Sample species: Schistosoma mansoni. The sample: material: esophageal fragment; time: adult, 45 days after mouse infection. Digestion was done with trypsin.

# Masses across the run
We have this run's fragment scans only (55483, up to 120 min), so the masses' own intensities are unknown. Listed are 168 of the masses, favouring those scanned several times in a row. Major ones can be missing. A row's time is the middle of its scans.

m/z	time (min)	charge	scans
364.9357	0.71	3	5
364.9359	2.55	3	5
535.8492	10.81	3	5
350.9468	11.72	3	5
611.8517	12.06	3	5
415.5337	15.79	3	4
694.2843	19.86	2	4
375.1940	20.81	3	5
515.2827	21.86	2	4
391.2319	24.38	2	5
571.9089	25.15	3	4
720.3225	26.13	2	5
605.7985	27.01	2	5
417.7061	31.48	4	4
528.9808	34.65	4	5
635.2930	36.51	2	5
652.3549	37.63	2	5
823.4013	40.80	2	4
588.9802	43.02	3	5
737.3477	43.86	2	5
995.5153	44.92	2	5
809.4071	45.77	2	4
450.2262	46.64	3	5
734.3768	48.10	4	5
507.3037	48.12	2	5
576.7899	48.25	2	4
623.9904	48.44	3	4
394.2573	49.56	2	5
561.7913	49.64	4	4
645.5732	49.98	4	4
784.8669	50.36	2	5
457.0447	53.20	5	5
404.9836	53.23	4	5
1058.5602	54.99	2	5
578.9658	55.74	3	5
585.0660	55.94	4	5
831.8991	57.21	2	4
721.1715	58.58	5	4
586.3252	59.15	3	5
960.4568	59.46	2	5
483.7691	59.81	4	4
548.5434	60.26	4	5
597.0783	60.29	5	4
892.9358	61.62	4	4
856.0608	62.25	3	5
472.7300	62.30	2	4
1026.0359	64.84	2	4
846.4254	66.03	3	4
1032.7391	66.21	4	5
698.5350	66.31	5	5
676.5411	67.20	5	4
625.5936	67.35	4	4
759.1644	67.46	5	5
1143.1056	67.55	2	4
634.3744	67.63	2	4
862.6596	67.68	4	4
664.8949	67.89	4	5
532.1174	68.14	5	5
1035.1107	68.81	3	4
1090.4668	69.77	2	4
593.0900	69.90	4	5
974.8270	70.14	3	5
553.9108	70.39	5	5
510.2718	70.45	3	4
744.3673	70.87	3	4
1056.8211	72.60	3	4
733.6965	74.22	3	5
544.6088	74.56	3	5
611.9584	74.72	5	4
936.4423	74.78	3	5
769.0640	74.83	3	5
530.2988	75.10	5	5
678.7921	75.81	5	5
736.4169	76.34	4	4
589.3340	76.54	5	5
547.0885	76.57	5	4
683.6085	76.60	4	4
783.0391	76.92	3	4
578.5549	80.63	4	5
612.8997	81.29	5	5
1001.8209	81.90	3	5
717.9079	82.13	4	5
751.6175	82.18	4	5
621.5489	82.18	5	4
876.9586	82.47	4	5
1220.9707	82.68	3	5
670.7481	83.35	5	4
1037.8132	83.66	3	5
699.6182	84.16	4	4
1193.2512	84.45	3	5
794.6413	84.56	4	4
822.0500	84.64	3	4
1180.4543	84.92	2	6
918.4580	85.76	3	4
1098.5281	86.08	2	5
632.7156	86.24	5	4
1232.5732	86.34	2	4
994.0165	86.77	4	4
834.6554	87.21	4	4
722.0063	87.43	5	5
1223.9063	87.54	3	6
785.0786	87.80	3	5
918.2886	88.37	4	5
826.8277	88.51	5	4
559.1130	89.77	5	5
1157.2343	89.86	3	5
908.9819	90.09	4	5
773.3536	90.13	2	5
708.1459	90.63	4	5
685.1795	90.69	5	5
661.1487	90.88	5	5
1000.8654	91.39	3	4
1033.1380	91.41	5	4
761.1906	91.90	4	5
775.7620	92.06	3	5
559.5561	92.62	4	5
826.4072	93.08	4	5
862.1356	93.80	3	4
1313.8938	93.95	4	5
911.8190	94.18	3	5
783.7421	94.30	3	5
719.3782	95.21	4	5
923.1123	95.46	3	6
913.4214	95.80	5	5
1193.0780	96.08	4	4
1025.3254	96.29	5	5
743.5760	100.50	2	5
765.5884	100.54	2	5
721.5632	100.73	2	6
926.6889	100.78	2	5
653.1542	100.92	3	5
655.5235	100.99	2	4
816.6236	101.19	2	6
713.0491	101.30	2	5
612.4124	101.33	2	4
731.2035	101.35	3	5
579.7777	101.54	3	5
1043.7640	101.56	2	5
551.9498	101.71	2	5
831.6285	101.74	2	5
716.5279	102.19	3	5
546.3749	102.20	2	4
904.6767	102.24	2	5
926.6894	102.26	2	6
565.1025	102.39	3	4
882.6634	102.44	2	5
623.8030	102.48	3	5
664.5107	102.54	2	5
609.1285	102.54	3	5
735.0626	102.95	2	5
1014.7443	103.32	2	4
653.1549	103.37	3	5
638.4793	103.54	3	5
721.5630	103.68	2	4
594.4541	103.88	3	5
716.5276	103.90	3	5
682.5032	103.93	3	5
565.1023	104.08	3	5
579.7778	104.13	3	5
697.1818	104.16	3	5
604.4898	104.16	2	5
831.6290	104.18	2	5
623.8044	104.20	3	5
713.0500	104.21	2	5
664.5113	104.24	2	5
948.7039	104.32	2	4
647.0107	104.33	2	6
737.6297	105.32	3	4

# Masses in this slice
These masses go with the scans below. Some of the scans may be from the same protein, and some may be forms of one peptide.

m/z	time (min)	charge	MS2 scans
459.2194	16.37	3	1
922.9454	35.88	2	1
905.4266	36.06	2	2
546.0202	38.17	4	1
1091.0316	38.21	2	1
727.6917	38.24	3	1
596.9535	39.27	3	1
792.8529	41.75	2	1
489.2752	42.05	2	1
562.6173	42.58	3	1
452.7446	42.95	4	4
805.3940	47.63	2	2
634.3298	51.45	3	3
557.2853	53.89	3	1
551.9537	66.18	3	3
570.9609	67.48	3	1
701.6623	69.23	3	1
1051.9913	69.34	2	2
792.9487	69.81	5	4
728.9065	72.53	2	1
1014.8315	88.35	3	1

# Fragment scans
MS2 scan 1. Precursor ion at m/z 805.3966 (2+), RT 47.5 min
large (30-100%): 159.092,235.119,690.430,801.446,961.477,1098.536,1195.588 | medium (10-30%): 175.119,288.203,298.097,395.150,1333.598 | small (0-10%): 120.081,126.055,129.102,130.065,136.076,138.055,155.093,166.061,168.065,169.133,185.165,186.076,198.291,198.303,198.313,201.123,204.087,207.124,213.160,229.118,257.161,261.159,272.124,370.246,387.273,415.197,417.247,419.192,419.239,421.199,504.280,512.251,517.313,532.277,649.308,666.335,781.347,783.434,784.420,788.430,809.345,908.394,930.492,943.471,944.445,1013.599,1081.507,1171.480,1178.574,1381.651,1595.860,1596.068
ID: VEWPHC[+57.0215]PSISEIR [very high, 99%]
Source protein: Cathepsin B-like cysteine proteinase (cb2, Q95PM1)
Peak annotations: 159.092 -> immonium W; 175.119 -> y1; 201.123 -> a2; 207.124 -> int. PH-CO; 229.118 -> b2; 235.119 -> int. PH; 288.203 -> y2; 298.097 -> int. HC[+57.0215]; 395.150 -> int. PHC[+57.0215]; 415.197 -> b3; 417.247 -> y3; 421.199 -> int. WPH; 504.280 -> y4; 512.251 -> b4; 649.308 -> b5; 781.347 -> a6; 783.434 -> y7-H2O; 784.420 -> y7-NH3; 801.446 -> y7; 809.345 -> b6; 943.471 -> y8-H2O; 944.445 -> y8-NH3; 961.477 -> y8; 1081.507 -> y9-NH3; 1098.536 -> y9; 1195.588 -> y10

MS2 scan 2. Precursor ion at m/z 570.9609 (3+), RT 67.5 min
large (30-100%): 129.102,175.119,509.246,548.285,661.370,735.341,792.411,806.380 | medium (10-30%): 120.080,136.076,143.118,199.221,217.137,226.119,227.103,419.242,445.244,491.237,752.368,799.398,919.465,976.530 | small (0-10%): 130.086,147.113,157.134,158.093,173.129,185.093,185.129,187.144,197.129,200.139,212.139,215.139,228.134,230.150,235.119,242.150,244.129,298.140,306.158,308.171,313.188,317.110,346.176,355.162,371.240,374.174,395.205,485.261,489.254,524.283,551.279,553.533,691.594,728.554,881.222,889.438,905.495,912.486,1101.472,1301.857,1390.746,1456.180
ID: [+57.0215]-IHSNPEAIMLELMR [moderate, 75%]; else IH[+57.0215]SNPEAIMLELMR [very low, 15%]
Source protein: Cathepsin B-like cysteine proteinase (cb2, Q95PM1)
Peak annotations (top candidate): 143.118 -> a1; 157.134 -> int. AI-CO; 158.093 -> y1-NH3; 175.119 -> y1; 185.129 -> int. AI; 227.103 -> int. PE; 298.140 -> int. PEA; 306.158 -> y2; 308.171 -> b2; 374.174 -> int. MLE; 395.205 -> b3; 419.242 -> y3; 491.237 -> b4-H2O; 509.246 -> b4; 548.285 -> y4; 661.370 -> y5; 735.341 -> b6; 792.411 -> y6; 806.380 -> b7; 905.495 -> y7; 919.465 -> b8; 976.530 -> y8

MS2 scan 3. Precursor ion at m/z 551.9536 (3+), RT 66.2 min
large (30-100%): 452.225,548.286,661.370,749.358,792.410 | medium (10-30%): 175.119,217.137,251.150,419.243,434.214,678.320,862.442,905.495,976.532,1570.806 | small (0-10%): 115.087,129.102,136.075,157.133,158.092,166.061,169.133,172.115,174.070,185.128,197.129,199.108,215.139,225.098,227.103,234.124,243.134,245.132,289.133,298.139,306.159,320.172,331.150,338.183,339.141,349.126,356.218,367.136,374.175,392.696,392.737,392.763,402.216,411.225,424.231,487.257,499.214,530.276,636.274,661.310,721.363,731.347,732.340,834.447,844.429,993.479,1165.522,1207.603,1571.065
ID: IHSNPEAIMLELMR [very high, 99%]
Source protein: Cathepsin B-like cysteine proteinase (cb2, Q95PM1)
Peak annotations: 157.133 -> int. AI-CO; 158.092 -> y1-NH3; 175.119 -> y1; 185.128 -> int. AI; 199.108 -> int. PE-CO; 215.139 -> int. LE-CO; 217.137 -> int. IM-CO; 225.098 -> int. HS; 227.103 -> int. PE; 243.134 -> int. LE; 245.132 -> int. IM; 251.150 -> b2; 289.133 -> y2-NH3; 298.139 -> int. PEA; 306.159 -> y2; 320.172 -> b3-H2O; 331.150 -> b6-NH3^2; 338.183 -> b3; 339.141 -> int. HSN; 356.218 -> int. LEL; 374.175 -> int. MLE; 402.216 -> y3-NH3; 411.225 -> int. PEAI; 419.243 -> y3; 424.231 -> a4; 434.214 -> b4-H2O; 452.225 -> b4; 487.257 -> int. IMLE; 530.276 -> y4-H2O; 548.286 -> y4; 661.370 -> y5; 678.320 -> b6; 721.363 -> a7; 731.347 -> b7-H2O; 749.358 -> b7; 792.410 -> y6; 834.447 -> a8; 844.429 -> b8-H2O; 862.442 -> b8; 905.495 -> y7; 976.532 -> y8; 993.479 -> b9

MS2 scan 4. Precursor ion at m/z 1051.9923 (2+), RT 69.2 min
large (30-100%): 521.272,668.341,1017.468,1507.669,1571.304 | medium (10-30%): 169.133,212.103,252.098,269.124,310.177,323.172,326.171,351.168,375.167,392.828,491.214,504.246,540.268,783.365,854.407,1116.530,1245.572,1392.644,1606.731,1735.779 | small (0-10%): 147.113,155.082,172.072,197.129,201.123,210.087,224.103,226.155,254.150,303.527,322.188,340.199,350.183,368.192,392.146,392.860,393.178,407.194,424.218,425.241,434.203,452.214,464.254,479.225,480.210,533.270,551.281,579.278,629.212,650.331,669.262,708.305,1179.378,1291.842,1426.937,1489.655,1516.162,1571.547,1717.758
ID: NGPVEVDFEVYADFPNYK [very high, 99%]
Source protein: Cathepsin B-like cysteine proteinase (cb2, Q95PM1)
Peak annotations: 147.113 -> y1; 155.082 -> int. GP; 169.133 -> int. PV-CO; 172.072 -> b2; 197.129 -> int. PV; 212.103 -> int. PN; 252.098 -> b3-NH3; 254.150 -> int. GPV; 269.124 -> b3; 310.177 -> y2; 326.171 -> int. PVE; 340.199 -> a4; 350.183 -> b4-H2O; 351.168 -> b4-NH3; 368.192 -> b4; 375.167 -> int. PNY; 392.146 -> int. DFE; 407.194 -> y3-NH3; 424.218 -> y3; 425.241 -> int. PVEV; 479.225 -> b5-H2O; 480.210 -> b5-NH3; 491.214 -> int. EVDF; 504.246 -> y4-NH3; 521.272 -> y4; 540.268 -> int. PVEVD; 579.278 -> b6-NH3; 668.341 -> y5; 783.365 -> y6; 854.407 -> y7; 1017.468 -> y8; 1116.530 -> y9; 1245.572 -> y10; 1392.644 -> y11; 1489.655 -> y12-H2O; 1507.669 -> y12; 1606.731 -> y13; 1717.758 -> y14-H2O; 1735.779 -> y14

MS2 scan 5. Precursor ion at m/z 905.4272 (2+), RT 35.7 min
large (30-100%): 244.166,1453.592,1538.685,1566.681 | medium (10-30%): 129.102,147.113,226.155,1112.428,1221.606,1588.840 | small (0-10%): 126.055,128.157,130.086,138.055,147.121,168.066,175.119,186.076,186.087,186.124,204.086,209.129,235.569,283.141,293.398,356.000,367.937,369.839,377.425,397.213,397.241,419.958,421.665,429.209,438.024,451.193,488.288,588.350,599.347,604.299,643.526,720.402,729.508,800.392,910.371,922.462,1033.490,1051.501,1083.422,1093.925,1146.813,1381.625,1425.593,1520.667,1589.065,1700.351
ID: GKNEC[+57.0215]GIESDVNAGIPK, carrying a sodium ion in place of a proton (+21.982 Da) at an undetermined site [high, 90%]
Source protein: Cathepsin B-like cysteine proteinase (cb2, Q95PM1)
Peak annotations: 129.102 -> y1-H2O; 130.086 -> y1-NH3; 147.113 -> y1; 186.087 -> int. NA; 186.124 -> b2; 226.155 -> y2-H2O; 244.166 -> y2; 283.141 -> b3-NH3; 397.241 -> y4-NH3; 429.209 -> b4; 599.347 -> y6; 922.462 -> y9; 1033.490 -> y10-H2O; 1051.501 -> y10; 1112.428 -> b10; 1221.606 -> y12; 1381.625 -> y13; 1425.593 -> a14; 1453.592 -> b14; 1538.685 -> a15; 1566.681 -> b15

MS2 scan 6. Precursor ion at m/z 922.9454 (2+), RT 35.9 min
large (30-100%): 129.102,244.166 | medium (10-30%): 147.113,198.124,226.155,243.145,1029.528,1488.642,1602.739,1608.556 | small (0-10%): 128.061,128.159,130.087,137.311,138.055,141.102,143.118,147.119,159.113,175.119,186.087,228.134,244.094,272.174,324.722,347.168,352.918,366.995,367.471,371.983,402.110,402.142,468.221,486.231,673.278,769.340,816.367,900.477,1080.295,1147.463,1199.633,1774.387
Relative to scan 5, this peptide measures about 35.04 Da heavier. Shared peaks include that scan's y1 and y2. Moved by the same mass: scan 5's b10 to 1147.463, b14 to 1488.642.
ID: [+57.0215]-GKNEC[+57.0215]GIESDVNAGIPK [moderate, 70%]
Source protein: Cathepsin B-like cysteine proteinase (cb2, Q95PM1), if the peptide is right
Peak annotations: 129.102 -> y1-H2O; 130.087 -> y1-NH3; 147.113 -> y1; 186.087 -> int. NA; 226.155 -> y2-H2O; 243.145 -> b2; 244.094 -> int. NE; 244.166 -> y2; 468.221 -> b4-H2O; 486.231 -> b4; 816.367 -> b7; 900.477 -> y9; 1029.528 -> y10; 1147.463 -> b10; 1199.633 -> y12; 1488.642 -> b14; 1602.739 -> y15

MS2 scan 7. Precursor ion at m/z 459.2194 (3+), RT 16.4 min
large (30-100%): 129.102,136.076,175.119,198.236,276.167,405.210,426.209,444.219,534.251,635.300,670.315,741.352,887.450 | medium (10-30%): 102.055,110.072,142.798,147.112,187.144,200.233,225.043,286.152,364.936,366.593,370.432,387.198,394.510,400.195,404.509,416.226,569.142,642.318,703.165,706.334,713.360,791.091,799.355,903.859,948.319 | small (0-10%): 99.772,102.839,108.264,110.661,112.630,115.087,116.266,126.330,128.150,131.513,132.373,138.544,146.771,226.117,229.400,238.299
ID: ERGTPEATEETR [very high, 99%]
Source protein: Enoyl-[acyl-carrier-protein] reductase, mitochondrial (G4VEY4)
Peak annotations: 102.055 -> a1; 175.119 -> y1; 276.167 -> y2; 286.152 -> b2; 387.198 -> y3-H2O; 405.210 -> y3; 416.226 -> a4; 426.209 -> b4-H2O; 444.219 -> b4; 534.251 -> y4; 635.300 -> y5; 642.318 -> a6; 670.315 -> b6; 706.334 -> y6; 713.360 -> a7; 741.352 -> b7

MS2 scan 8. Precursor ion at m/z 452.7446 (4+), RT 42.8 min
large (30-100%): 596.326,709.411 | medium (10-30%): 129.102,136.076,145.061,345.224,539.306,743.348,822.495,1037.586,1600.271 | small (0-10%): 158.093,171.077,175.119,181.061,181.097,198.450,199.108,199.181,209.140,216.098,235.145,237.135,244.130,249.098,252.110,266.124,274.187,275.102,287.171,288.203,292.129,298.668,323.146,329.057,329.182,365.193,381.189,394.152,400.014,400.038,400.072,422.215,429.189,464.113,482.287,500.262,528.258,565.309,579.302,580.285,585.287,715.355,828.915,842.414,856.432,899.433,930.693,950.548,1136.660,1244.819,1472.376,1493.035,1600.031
ID: SGVYQHVSGALLGGHAVR [very high, 99%]
Source protein: Cathepsin B-like cysteine proteinase (cb2, Q95PM1)
Peak annotations: 136.076 -> immonium Y; 145.061 -> b2; 158.093 -> y1-NH3; 175.119 -> y1; 209.140 -> int. HV-CO; 216.098 -> int. SGA; 237.135 -> int. HV; 244.130 -> b3; 252.110 -> int. GGH; 266.124 -> int. QH; 274.187 -> y2; 292.129 -> int. YQ; 298.668 -> y6^2; 323.146 -> int. GGHA; 329.182 -> int. SGAL; 345.224 -> y3; 365.193 -> int. QHV; 381.189 -> int. HVSG; 429.189 -> int. YQH; 482.287 -> y4; 528.258 -> int. VYQH; 539.306 -> y5; 579.302 -> y6-NH3; 596.326 -> y6; 709.411 -> y7; 822.495 -> y8; 950.548 -> y10; 1037.586 -> y11; 1136.660 -> y12

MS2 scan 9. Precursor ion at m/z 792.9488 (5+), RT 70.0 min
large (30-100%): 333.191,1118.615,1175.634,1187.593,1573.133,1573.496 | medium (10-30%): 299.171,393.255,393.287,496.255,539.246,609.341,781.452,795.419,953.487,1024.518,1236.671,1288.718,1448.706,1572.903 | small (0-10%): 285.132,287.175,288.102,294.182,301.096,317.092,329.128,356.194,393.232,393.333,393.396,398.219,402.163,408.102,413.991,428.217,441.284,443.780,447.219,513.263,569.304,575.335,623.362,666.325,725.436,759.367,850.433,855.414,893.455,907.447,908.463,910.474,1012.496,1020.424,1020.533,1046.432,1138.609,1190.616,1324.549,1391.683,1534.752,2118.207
ID: HKPFLSAENLVSC[+57.0215]C[+57.0215]SSC[+57.0215]GM[+15.9949]GC[+57.0215]NGGFPHSAWLYWK [high, 90%]
Source protein: Cathepsin B-like cysteine proteinase (cb2, Q95PM1)
Peak annotations: 333.191 -> y2; 402.163 -> int. SAEN; 408.102 -> int. SC[+57.0215]C[+57.0215]; 496.255 -> y3; 569.304 -> b10^2; 609.341 -> y4; 623.362 -> b5; 795.419 -> y5; 893.455 -> b8-NH3; 910.474 -> b8; 953.487 -> y7; 1024.518 -> b9; 1187.593 -> y9; 1236.671 -> b11; 1391.683 -> y11; 1448.706 -> y12

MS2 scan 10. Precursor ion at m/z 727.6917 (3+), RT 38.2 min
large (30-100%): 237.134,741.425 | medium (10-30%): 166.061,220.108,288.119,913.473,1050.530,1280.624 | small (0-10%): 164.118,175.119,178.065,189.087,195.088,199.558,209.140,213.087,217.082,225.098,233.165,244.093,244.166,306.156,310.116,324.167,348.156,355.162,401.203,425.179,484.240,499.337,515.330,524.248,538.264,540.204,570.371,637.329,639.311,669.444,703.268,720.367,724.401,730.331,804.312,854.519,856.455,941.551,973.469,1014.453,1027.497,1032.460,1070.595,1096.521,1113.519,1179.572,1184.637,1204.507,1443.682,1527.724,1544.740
ID: VHSEAITYTEHGDPEQVLR [very high, 99%]
Source protein: Enoyl-[acyl-carrier-protein] reductase, mitochondrial (G4VEY4)
Peak annotations: 175.119 -> y1; 189.087 -> int. SE-CO; 195.088 -> int. HG; 209.140 -> a2; 213.087 -> int. DP; 217.082 -> int. SE; 225.098 -> int. HS; 237.134 -> b2; 288.119 -> int. SEA; 306.156 -> b3-H2O; 310.116 -> int. HGD; 324.167 -> b3; 355.162 -> int. PEQ; 401.203 -> int. SEAI; 425.179 -> int. HSEA; 515.330 -> y4; 524.248 -> b5; 637.329 -> b6; 720.367 -> b7-H2O; 724.401 -> y6-NH3; 741.425 -> y6; 856.455 -> y7; 913.473 -> y8; 1050.530 -> y9; 1113.519 -> b10-H2O; 1179.572 -> y10; 1280.624 -> y11; 1443.682 -> y12; 1527.724 -> y13-NH3; 1544.740 -> y13

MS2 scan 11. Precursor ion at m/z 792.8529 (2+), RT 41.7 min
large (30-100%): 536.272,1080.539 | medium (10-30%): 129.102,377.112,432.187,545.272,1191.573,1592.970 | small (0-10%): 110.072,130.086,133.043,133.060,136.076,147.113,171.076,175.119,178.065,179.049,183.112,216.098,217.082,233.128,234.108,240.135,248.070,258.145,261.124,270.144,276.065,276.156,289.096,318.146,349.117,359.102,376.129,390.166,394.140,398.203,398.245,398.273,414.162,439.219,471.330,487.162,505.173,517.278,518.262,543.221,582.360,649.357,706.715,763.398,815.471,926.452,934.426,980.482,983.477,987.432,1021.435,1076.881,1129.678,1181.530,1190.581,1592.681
ID: TN[+0.9840]C[+57.0215]QPGYNIPYEK [very high, 98%]
Source protein: Cathepsin B-like cysteine proteinase (cb2, Q95PM1)
Peak annotations: 129.102 -> y1-H2O; 130.086 -> y1-NH3; 133.043 -> immonium C(cam); 136.076 -> immonium Y; 147.113 -> y1; 217.082 -> b2; 233.128 -> int. PY-CO; 248.070 -> int. N[+0.9840]C[+57.0215]-CO; 258.145 -> y2-H2O; 261.124 -> int. PY; 276.065 -> int. N[+0.9840]C[+57.0215]; 276.156 -> y2; 289.096 -> int. C[+57.0215]Q; 318.146 -> int. PGY; 349.117 -> a3; 359.102 -> b3-H2O; 377.112 -> b3; 390.166 -> int. PYE; 432.187 -> int. PGYN; 439.219 -> y3; 487.162 -> b4-H2O; 505.173 -> b4; 518.262 -> y4-H2O; 536.272 -> y4; 545.272 -> int. PGYNI; 649.357 -> y5; 763.398 -> y6; 983.477 -> y8; 1080.539 -> y9; 1190.581 -> y10-H2O; 1191.573 -> y10-NH3

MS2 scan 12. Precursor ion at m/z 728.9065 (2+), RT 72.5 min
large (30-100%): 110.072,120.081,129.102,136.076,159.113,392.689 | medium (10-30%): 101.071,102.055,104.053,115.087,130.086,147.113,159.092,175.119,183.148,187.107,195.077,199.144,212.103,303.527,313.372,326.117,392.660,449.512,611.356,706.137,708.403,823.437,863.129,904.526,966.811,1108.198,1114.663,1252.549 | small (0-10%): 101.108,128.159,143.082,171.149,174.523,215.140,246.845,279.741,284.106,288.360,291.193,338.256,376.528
ID: NPMPLPVGPFIFK [high, 90%]
Source protein: Enoyl-[acyl-carrier-protein] reductase, mitochondrial (G4VEY4)
Peak annotations: 101.108 -> immonium K; 104.053 -> immonium M; 120.081 -> immonium F; 129.102 -> y1-H2O; 130.086 -> y1-NH3; 147.113 -> y1; 195.077 -> b2-NH3; 212.103 -> b2; 326.117 -> b3-NH3; 611.356 -> int. PVGPFI; 708.403 -> y6; 904.526 -> y8; 1114.663 -> y10

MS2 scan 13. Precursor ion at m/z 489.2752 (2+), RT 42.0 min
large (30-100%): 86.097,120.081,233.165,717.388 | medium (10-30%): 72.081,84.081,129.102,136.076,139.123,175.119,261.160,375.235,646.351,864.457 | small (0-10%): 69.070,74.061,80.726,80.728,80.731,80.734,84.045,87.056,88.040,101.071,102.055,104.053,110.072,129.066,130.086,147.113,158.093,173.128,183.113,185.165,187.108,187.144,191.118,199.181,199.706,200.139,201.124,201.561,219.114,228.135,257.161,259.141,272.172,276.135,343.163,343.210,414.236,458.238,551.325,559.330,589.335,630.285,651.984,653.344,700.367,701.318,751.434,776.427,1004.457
ID: IFAGVDVTR [high, 90%]; else LFAKEQNK [very low, 5%]
Peak annotations (top candidate): 72.081 -> immonium V; 74.061 -> immonium T; 86.097 -> immonium L/I; 88.040 -> immonium D; 101.071 -> int. AG-CO; 120.081 -> immonium F; 129.066 -> int. AG; 158.093 -> y1-NH3; 173.128 -> int. VT-CO; 175.119 -> y1; 183.113 -> int. VT-H2O; 191.118 -> int. FA-CO; 201.124 -> int. VT; 219.114 -> int. FA; 228.135 -> int. AGV; 233.165 -> a2; 259.141 -> y2-NH3; 261.160 -> b2; 276.135 -> int. FAG; 343.163 -> int. AGVD; 375.235 -> y3; 589.335 -> y5; 646.351 -> y6; 700.367 -> y7-NH3; 717.388 -> y7; 864.457 -> y8

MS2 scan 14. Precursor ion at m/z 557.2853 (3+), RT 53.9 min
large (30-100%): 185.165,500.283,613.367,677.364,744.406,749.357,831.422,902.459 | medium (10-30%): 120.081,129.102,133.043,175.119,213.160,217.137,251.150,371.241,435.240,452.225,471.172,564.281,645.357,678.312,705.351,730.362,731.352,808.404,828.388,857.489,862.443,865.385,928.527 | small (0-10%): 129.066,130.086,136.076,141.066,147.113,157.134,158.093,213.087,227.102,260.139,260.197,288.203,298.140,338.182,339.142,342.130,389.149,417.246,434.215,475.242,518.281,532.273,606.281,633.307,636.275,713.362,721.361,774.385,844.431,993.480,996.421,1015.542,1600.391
Against scan 3, the neutral mass is about 16.00 Da heavier. Recurring here: scan 3's b2, b3, b4, b7, b8, b9 and y1. Shifted by that mass: that scan's y3 to 435.240, y4 to 564.281, y5 to 677.364, y6 to 808.404.
ID: IHSNPEAIMLELM[+15.9949]R [very high, 99%]
Source protein: Cathepsin B-like cysteine proteinase (cb2, Q95PM1)
Peak annotations: 158.093 -> y1-NH3; 175.119 -> y1; 251.150 -> b2; 298.140 -> int. PEA; 338.182 -> b3; 339.142 -> int. HSN; 371.241 -> y3-CH4SO; 434.215 -> b4-H2O; 435.240 -> y3; 452.225 -> b4; 500.283 -> y4-CH4SO; 564.281 -> y4; 613.367 -> y5-CH4SO; 677.364 -> y5; 721.361 -> a7; 731.352 -> b7-H2O; 744.406 -> y6-CH4SO; 749.357 -> b7; 808.404 -> y6; 844.431 -> b8-H2O; 857.489 -> y7-CH4SO; 862.443 -> b8; 928.527 -> y8-CH4SO; 993.480 -> b9
Looks chimeric with: SIHHMVC[+57.0215]MC[+57.0215]LDIPDEEIK, 4+, precursor 557.51. Ions: 147.113 -> y1; 260.197 -> y2; 475.242 -> b4; 518.281 -> y4; 606.281 -> b5; 633.307 -> y5; 705.351 -> b6; 730.362 -> y6; 865.385 -> b7; 996.421 -> b8

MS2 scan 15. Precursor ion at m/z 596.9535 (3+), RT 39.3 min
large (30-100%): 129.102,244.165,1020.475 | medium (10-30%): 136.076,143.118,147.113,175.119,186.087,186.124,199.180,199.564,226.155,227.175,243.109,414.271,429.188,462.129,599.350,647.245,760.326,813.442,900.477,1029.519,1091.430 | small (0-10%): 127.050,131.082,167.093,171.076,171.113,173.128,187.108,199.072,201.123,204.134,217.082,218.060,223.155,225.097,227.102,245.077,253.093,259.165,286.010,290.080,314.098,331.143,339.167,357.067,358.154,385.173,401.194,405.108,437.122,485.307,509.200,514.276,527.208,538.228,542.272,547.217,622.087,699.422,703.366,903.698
Against scan 5, the neutral mass is about 21.00 Da lighter. Shared peaks include that scan's b2, y1, y2 and y6. Moved by the same mass: that scan's b10 to 1091.430.
ID: GKN[+0.9840]EC[+57.0215]GIESDVNAGIPK [high, 90%]
Source protein: Cathepsin B-like cysteine proteinase (cb2, Q95PM1)
Peak annotations: 129.102 -> y1-H2O; 147.113 -> y1; 186.124 -> b2; 226.155 -> y2-H2O; 243.109 -> int. NAG; 244.165 -> y2; 331.143 -> int. C[+57.0215]GI; 405.108 -> int. N[+0.9840]EC[+57.0215]; 414.271 -> y4; 462.129 -> int. N[+0.9840]EC[+57.0215]G; 485.307 -> y5; 599.350 -> y6; 647.245 -> b6; 760.326 -> b7; 813.442 -> y8; 900.477 -> y9; 1029.519 -> y10; 1091.430 -> b10

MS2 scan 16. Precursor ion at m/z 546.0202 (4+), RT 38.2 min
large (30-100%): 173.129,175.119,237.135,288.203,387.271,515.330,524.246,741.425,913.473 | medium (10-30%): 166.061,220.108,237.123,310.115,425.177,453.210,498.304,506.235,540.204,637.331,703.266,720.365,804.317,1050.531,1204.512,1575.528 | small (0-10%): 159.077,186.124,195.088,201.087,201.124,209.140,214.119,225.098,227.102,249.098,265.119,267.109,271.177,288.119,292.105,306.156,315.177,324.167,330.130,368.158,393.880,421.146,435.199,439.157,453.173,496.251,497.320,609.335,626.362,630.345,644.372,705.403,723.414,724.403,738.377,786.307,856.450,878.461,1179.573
Same neutral mass as scan 10, in a different charge state and at about the same time. The peaks in common include that scan's b6, y1, y4, y6, y7, y8, y9 and y10.
ID: VHSEAITYTEHGDPEQVLR [very high, 99%]
Source protein: Enoyl-[acyl-carrier-protein] reductase, mitochondrial (G4VEY4)
Peak annotations: 175.119 -> y1; 195.088 -> int. HG; 201.087 -> int. EA; 209.140 -> a2; 225.098 -> int. HS; 227.102 -> int. PE; 237.123 -> int. TY-CO; 237.135 -> b2; 249.098 -> int. EH-H2O; 265.119 -> int. TY; 267.109 -> int. EH; 271.177 -> y2-NH3; 288.119 -> int. SEA; 288.203 -> y2; 306.156 -> b3-H2O; 310.115 -> int. HGD; 324.167 -> b3; 368.158 -> int. TEH; 387.271 -> y3; 425.177 -> int. HSEA; 435.199 -> b4-H2O; 439.157 -> int. EHGD; 453.210 -> b4; 496.251 -> a5; 497.320 -> y4-H2O; 498.304 -> y4-NH3; 506.235 -> b5-H2O; 515.330 -> y4; 524.246 -> b5; 609.335 -> a6; 626.362 -> y5-H2O; 637.331 -> b6; 644.372 -> y5; 720.365 -> b7-H2O; 723.414 -> y6-H2O; 724.403 -> y6-NH3; 738.377 -> b7; 741.425 -> y6; 856.450 -> y7; 913.473 -> y8; 1050.531 -> y9; 1179.573 -> y10

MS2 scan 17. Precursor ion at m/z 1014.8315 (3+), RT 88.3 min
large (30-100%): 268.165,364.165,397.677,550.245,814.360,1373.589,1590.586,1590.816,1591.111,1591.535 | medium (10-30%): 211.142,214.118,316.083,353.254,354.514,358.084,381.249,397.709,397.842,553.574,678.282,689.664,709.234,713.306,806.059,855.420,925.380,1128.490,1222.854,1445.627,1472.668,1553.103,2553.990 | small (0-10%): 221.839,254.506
ID: NVDGFSIGDTVIPLGLASGTWQTYWC[+57.0215]GK [high, 90%]
Source protein: Enoyl-[acyl-carrier-protein] reductase, mitochondrial (G4VEY4)
Peak annotations: 214.118 -> b2; 268.165 -> int. PLG; 364.165 -> y3; 381.249 -> int. IPLG; 550.245 -> y4; 713.306 -> y5; 814.360 -> y6; 925.380 -> y7-NH3; 1128.490 -> y8; 1373.589 -> y11

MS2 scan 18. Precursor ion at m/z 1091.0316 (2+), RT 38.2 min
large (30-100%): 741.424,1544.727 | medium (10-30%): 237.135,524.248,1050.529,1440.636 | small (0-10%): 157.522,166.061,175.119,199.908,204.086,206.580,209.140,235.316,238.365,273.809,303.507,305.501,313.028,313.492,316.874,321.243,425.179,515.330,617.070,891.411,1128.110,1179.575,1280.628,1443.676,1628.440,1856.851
Same neutral mass as scan 16, at another charge and at about the same time. Recurring here: that scan's b2, b5, y1, y4, y6, y9 and y10.
ID: VHSEAITYTEHGDPEQVLR [very high, 99%]
Source protein: Enoyl-[acyl-carrier-protein] reductase, mitochondrial (G4VEY4)
Peak annotations: 175.119 -> y1; 209.140 -> a2; 237.135 -> b2; 425.179 -> int. HSEA; 515.330 -> y4; 524.248 -> b5; 741.424 -> y6; 1050.529 -> y9; 1179.575 -> y10; 1280.628 -> y11; 1440.636 -> b13; 1443.676 -> y12; 1544.727 -> y13

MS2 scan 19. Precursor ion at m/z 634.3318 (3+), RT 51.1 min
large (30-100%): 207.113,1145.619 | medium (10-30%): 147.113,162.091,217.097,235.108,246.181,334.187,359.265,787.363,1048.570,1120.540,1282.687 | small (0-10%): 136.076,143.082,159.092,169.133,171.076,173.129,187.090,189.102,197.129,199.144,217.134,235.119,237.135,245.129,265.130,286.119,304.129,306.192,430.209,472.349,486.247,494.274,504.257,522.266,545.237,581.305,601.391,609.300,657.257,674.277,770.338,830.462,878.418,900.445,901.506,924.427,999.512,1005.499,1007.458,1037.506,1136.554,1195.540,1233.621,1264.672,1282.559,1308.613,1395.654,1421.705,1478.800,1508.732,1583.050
ID: FSSTPVHPFANDEILVK [very high, 99%]
Source protein: Enoyl-[acyl-carrier-protein] reductase, mitochondrial (G4VEY4)
Peak annotations: 147.113 -> y1; 169.133 -> int. PV-CO; 197.129 -> int. PV; 207.113 -> a2; 217.097 -> b2-H2O; 217.134 -> int. PF-CO; 235.108 -> b2; 235.119 -> int. HP; 237.135 -> int. VH; 245.129 -> int. PF; 246.181 -> y2; 304.129 -> b3-H2O; 334.187 -> int. PVH; 359.265 -> y3; 430.209 -> int. PFAN; 472.349 -> y4; 545.237 -> int. PFAND; 601.391 -> y5; 674.277 -> int. PFANDE; 830.462 -> y7; 901.506 -> y8; 1048.570 -> y9; 1145.619 -> y10; 1264.672 -> y11-H2O; 1282.687 -> y11; 1478.800 -> y13

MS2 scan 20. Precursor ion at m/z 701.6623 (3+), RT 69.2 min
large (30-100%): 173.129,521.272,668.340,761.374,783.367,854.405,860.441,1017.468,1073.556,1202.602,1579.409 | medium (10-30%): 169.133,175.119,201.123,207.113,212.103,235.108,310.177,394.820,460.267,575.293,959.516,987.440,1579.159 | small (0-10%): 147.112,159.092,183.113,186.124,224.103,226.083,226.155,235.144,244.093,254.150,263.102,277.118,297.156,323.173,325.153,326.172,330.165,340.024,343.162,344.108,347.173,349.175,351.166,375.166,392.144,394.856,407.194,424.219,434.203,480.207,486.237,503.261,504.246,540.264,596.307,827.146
The same neutral mass as scan 4, at another charge and at about the same time. Recurring here: scan 4's y1, y2, y3, y4, y5, y6, y7 and y8.
ID: NGPVEVDFEVYADFPNYK [very high, 99%]
Source protein: Cathepsin B-like cysteine proteinase (cb2, Q95PM1)
Peak annotations: 147.112 -> y1; 254.150 -> int. GPV; 310.177 -> y2; 326.172 -> int. PVE; 351.166 -> b4-NH3; 375.166 -> int. PNY; 392.144 -> int. DFE; 407.194 -> y3-NH3; 424.219 -> y3; 480.207 -> b5-NH3; 503.261 -> y4-H2O; 504.246 -> y4-NH3; 521.272 -> y4; 540.264 -> int. PVEVD; 596.307 -> b6; 668.340 -> y5; 783.367 -> y6; 854.405 -> y7; 987.440 -> b9; 1017.468 -> y8
Looks chimeric with: TVENVVWDWVR, 2+, precursor 701.86. Ions: 175.119 -> y1; 201.123 -> b2; 330.165 -> b3; 460.267 -> y3; 575.293 -> y4; 761.374 -> y5; 860.441 -> y6; 959.516 -> y7; 1073.556 -> y8; 1202.602 -> y9

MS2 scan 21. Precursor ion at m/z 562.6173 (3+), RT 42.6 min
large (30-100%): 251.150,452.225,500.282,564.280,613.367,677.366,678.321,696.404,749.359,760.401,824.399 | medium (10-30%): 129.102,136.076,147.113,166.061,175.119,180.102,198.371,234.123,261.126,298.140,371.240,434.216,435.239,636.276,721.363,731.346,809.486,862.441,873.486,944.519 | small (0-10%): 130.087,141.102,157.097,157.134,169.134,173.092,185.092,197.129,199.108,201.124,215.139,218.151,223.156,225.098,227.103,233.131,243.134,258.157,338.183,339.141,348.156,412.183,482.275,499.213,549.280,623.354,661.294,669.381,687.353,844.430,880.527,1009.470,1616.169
Against scan 14, the neutral mass is about 16.00 Da heavier. Recurring here: scan 14's b3, b4, b7, b8, y1, y3, y4 and y5. Moved by the same mass: scan 14's b9 to 1009.470, y6 to 824.399.
ID: IHSNPEAIM[+15.9949]LELM[+15.9949]R [very high, 99%]
Source protein: Cathepsin B-like cysteine proteinase (cb2, Q95PM1)
Peak annotations: 175.119 -> y1; 199.108 -> int. PE-CO; 215.139 -> int. LE-CO; 223.156 -> a2; 225.098 -> int. HS; 227.103 -> int. PE; 233.131 -> int. IM[+15.9949]-CO; 243.134 -> int. LE; 251.150 -> b2; 258.157 -> y2-CH4SO; 261.126 -> int. IM[+15.9949]; 298.140 -> int. PEA; 338.183 -> b3; 339.141 -> int. HSN; 371.240 -> y3-CH4SO; 412.183 -> int. NPEA; 434.216 -> b4-H2O; 435.239 -> y3; 452.225 -> b4; 500.282 -> y4-CH4SO; 549.280 -> b5; 564.280 -> y4; 613.367 -> y5-CH4SO; 661.294 -> b6-NH3; 677.366 -> y5; 678.321 -> b6; 721.363 -> a7; 731.346 -> b7-H2O; 749.359 -> b7; 760.401 -> y6-CH4SO; 824.399 -> y6; 844.430 -> b8-H2O; 862.441 -> b8; 873.486 -> y7-CH4SO; 944.519 -> y8-CH4SO; 1009.470 -> b9

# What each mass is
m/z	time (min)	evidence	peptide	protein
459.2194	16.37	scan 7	ERGTPEATEETR	Enoyl-[acyl-carrier-protein] reductase, mitochondrial (G4VEY4)
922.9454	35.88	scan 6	[+57.0215]-GKNEC[+57.0215]GIESDVNAGIPK (uncertain)	cb2, if the peptide is right
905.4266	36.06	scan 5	GKNEC[+57.0215]GIESDVNAGIPK + a sodium ion in place of a proton (+21.982 Da) (site open)	cb2
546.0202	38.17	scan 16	VHSEAITYTEHGDPEQVLR	Enoyl-[acyl-carrier-protein] reductase, mitochondrial (G4VEY4)
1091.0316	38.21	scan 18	VHSEAITYTEHGDPEQVLR	Enoyl-[acyl-carrier-protein] reductase, mitochondrial (G4VEY4)
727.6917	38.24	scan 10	VHSEAITYTEHGDPEQVLR	Enoyl-[acyl-carrier-protein] reductase, mitochondrial (G4VEY4)
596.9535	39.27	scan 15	GKN[+0.9840]EC[+57.0215]GIESDVNAGIPK	cb2
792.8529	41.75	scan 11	TN[+0.9840]C[+57.0215]QPGYNIPYEK	cb2
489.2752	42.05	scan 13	IFAGVDVTR	-
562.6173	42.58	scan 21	IHSNPEAIM[+15.9949]LELM[+15.9949]R	cb2
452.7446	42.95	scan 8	SGVYQHVSGALLGGHAVR	cb2
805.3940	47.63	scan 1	VEWPHC[+57.0215]PSISEIR	cb2
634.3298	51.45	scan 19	FSSTPVHPFANDEILVK	Enoyl-[acyl-carrier-protein] reductase, mitochondrial (G4VEY4)
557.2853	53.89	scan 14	IHSNPEAIMLELM[+15.9949]R	cb2
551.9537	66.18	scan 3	IHSNPEAIMLELMR	cb2
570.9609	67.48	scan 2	[+57.0215]-IHSNPEAIMLELMR (site uncertain)	cb2
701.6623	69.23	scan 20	NGPVEVDFEVYADFPNYK	cb2
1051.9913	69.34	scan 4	NGPVEVDFEVYADFPNYK	cb2
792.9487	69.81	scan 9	HKPFLSAENLVSC[+57.0215]C[+57.0215]SSC[+57.0215]GM[+15.9949]GC[+57.0215]NGGFPHSAWLYWK	cb2
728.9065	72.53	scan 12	NPMPLPVGPFIFK	Enoyl-[acyl-carrier-protein] reductase, mitochondrial (G4VEY4)
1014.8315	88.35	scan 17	NVDGFSIGDTVIPLGLASGTWQTYWC[+57.0215]GK	Enoyl-[acyl-carrier-protein] reductase, mitochondrial (G4VEY4)

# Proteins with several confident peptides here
- Scans 1, 2, 3, 4, 5, 8, 9, 11, 14, 15, 20 and 21: 7 peptides of Cathepsin B-like cysteine proteinase (cb2, Q95PM1). These scans cover residues 102-114, 143-176, 222-234, 245-294 and 328-344 of its 347 residues. Scan 6 may belong here too.
- Scans 7, 10, 12, 16, 17, 18 and 19: 5 peptides of Enoyl-[acyl-carrier-protein] reductase, mitochondrial (G4VEY4). These scans cover residues 20-55, 97-124, 196-207 and 268-280 of its 356 residues.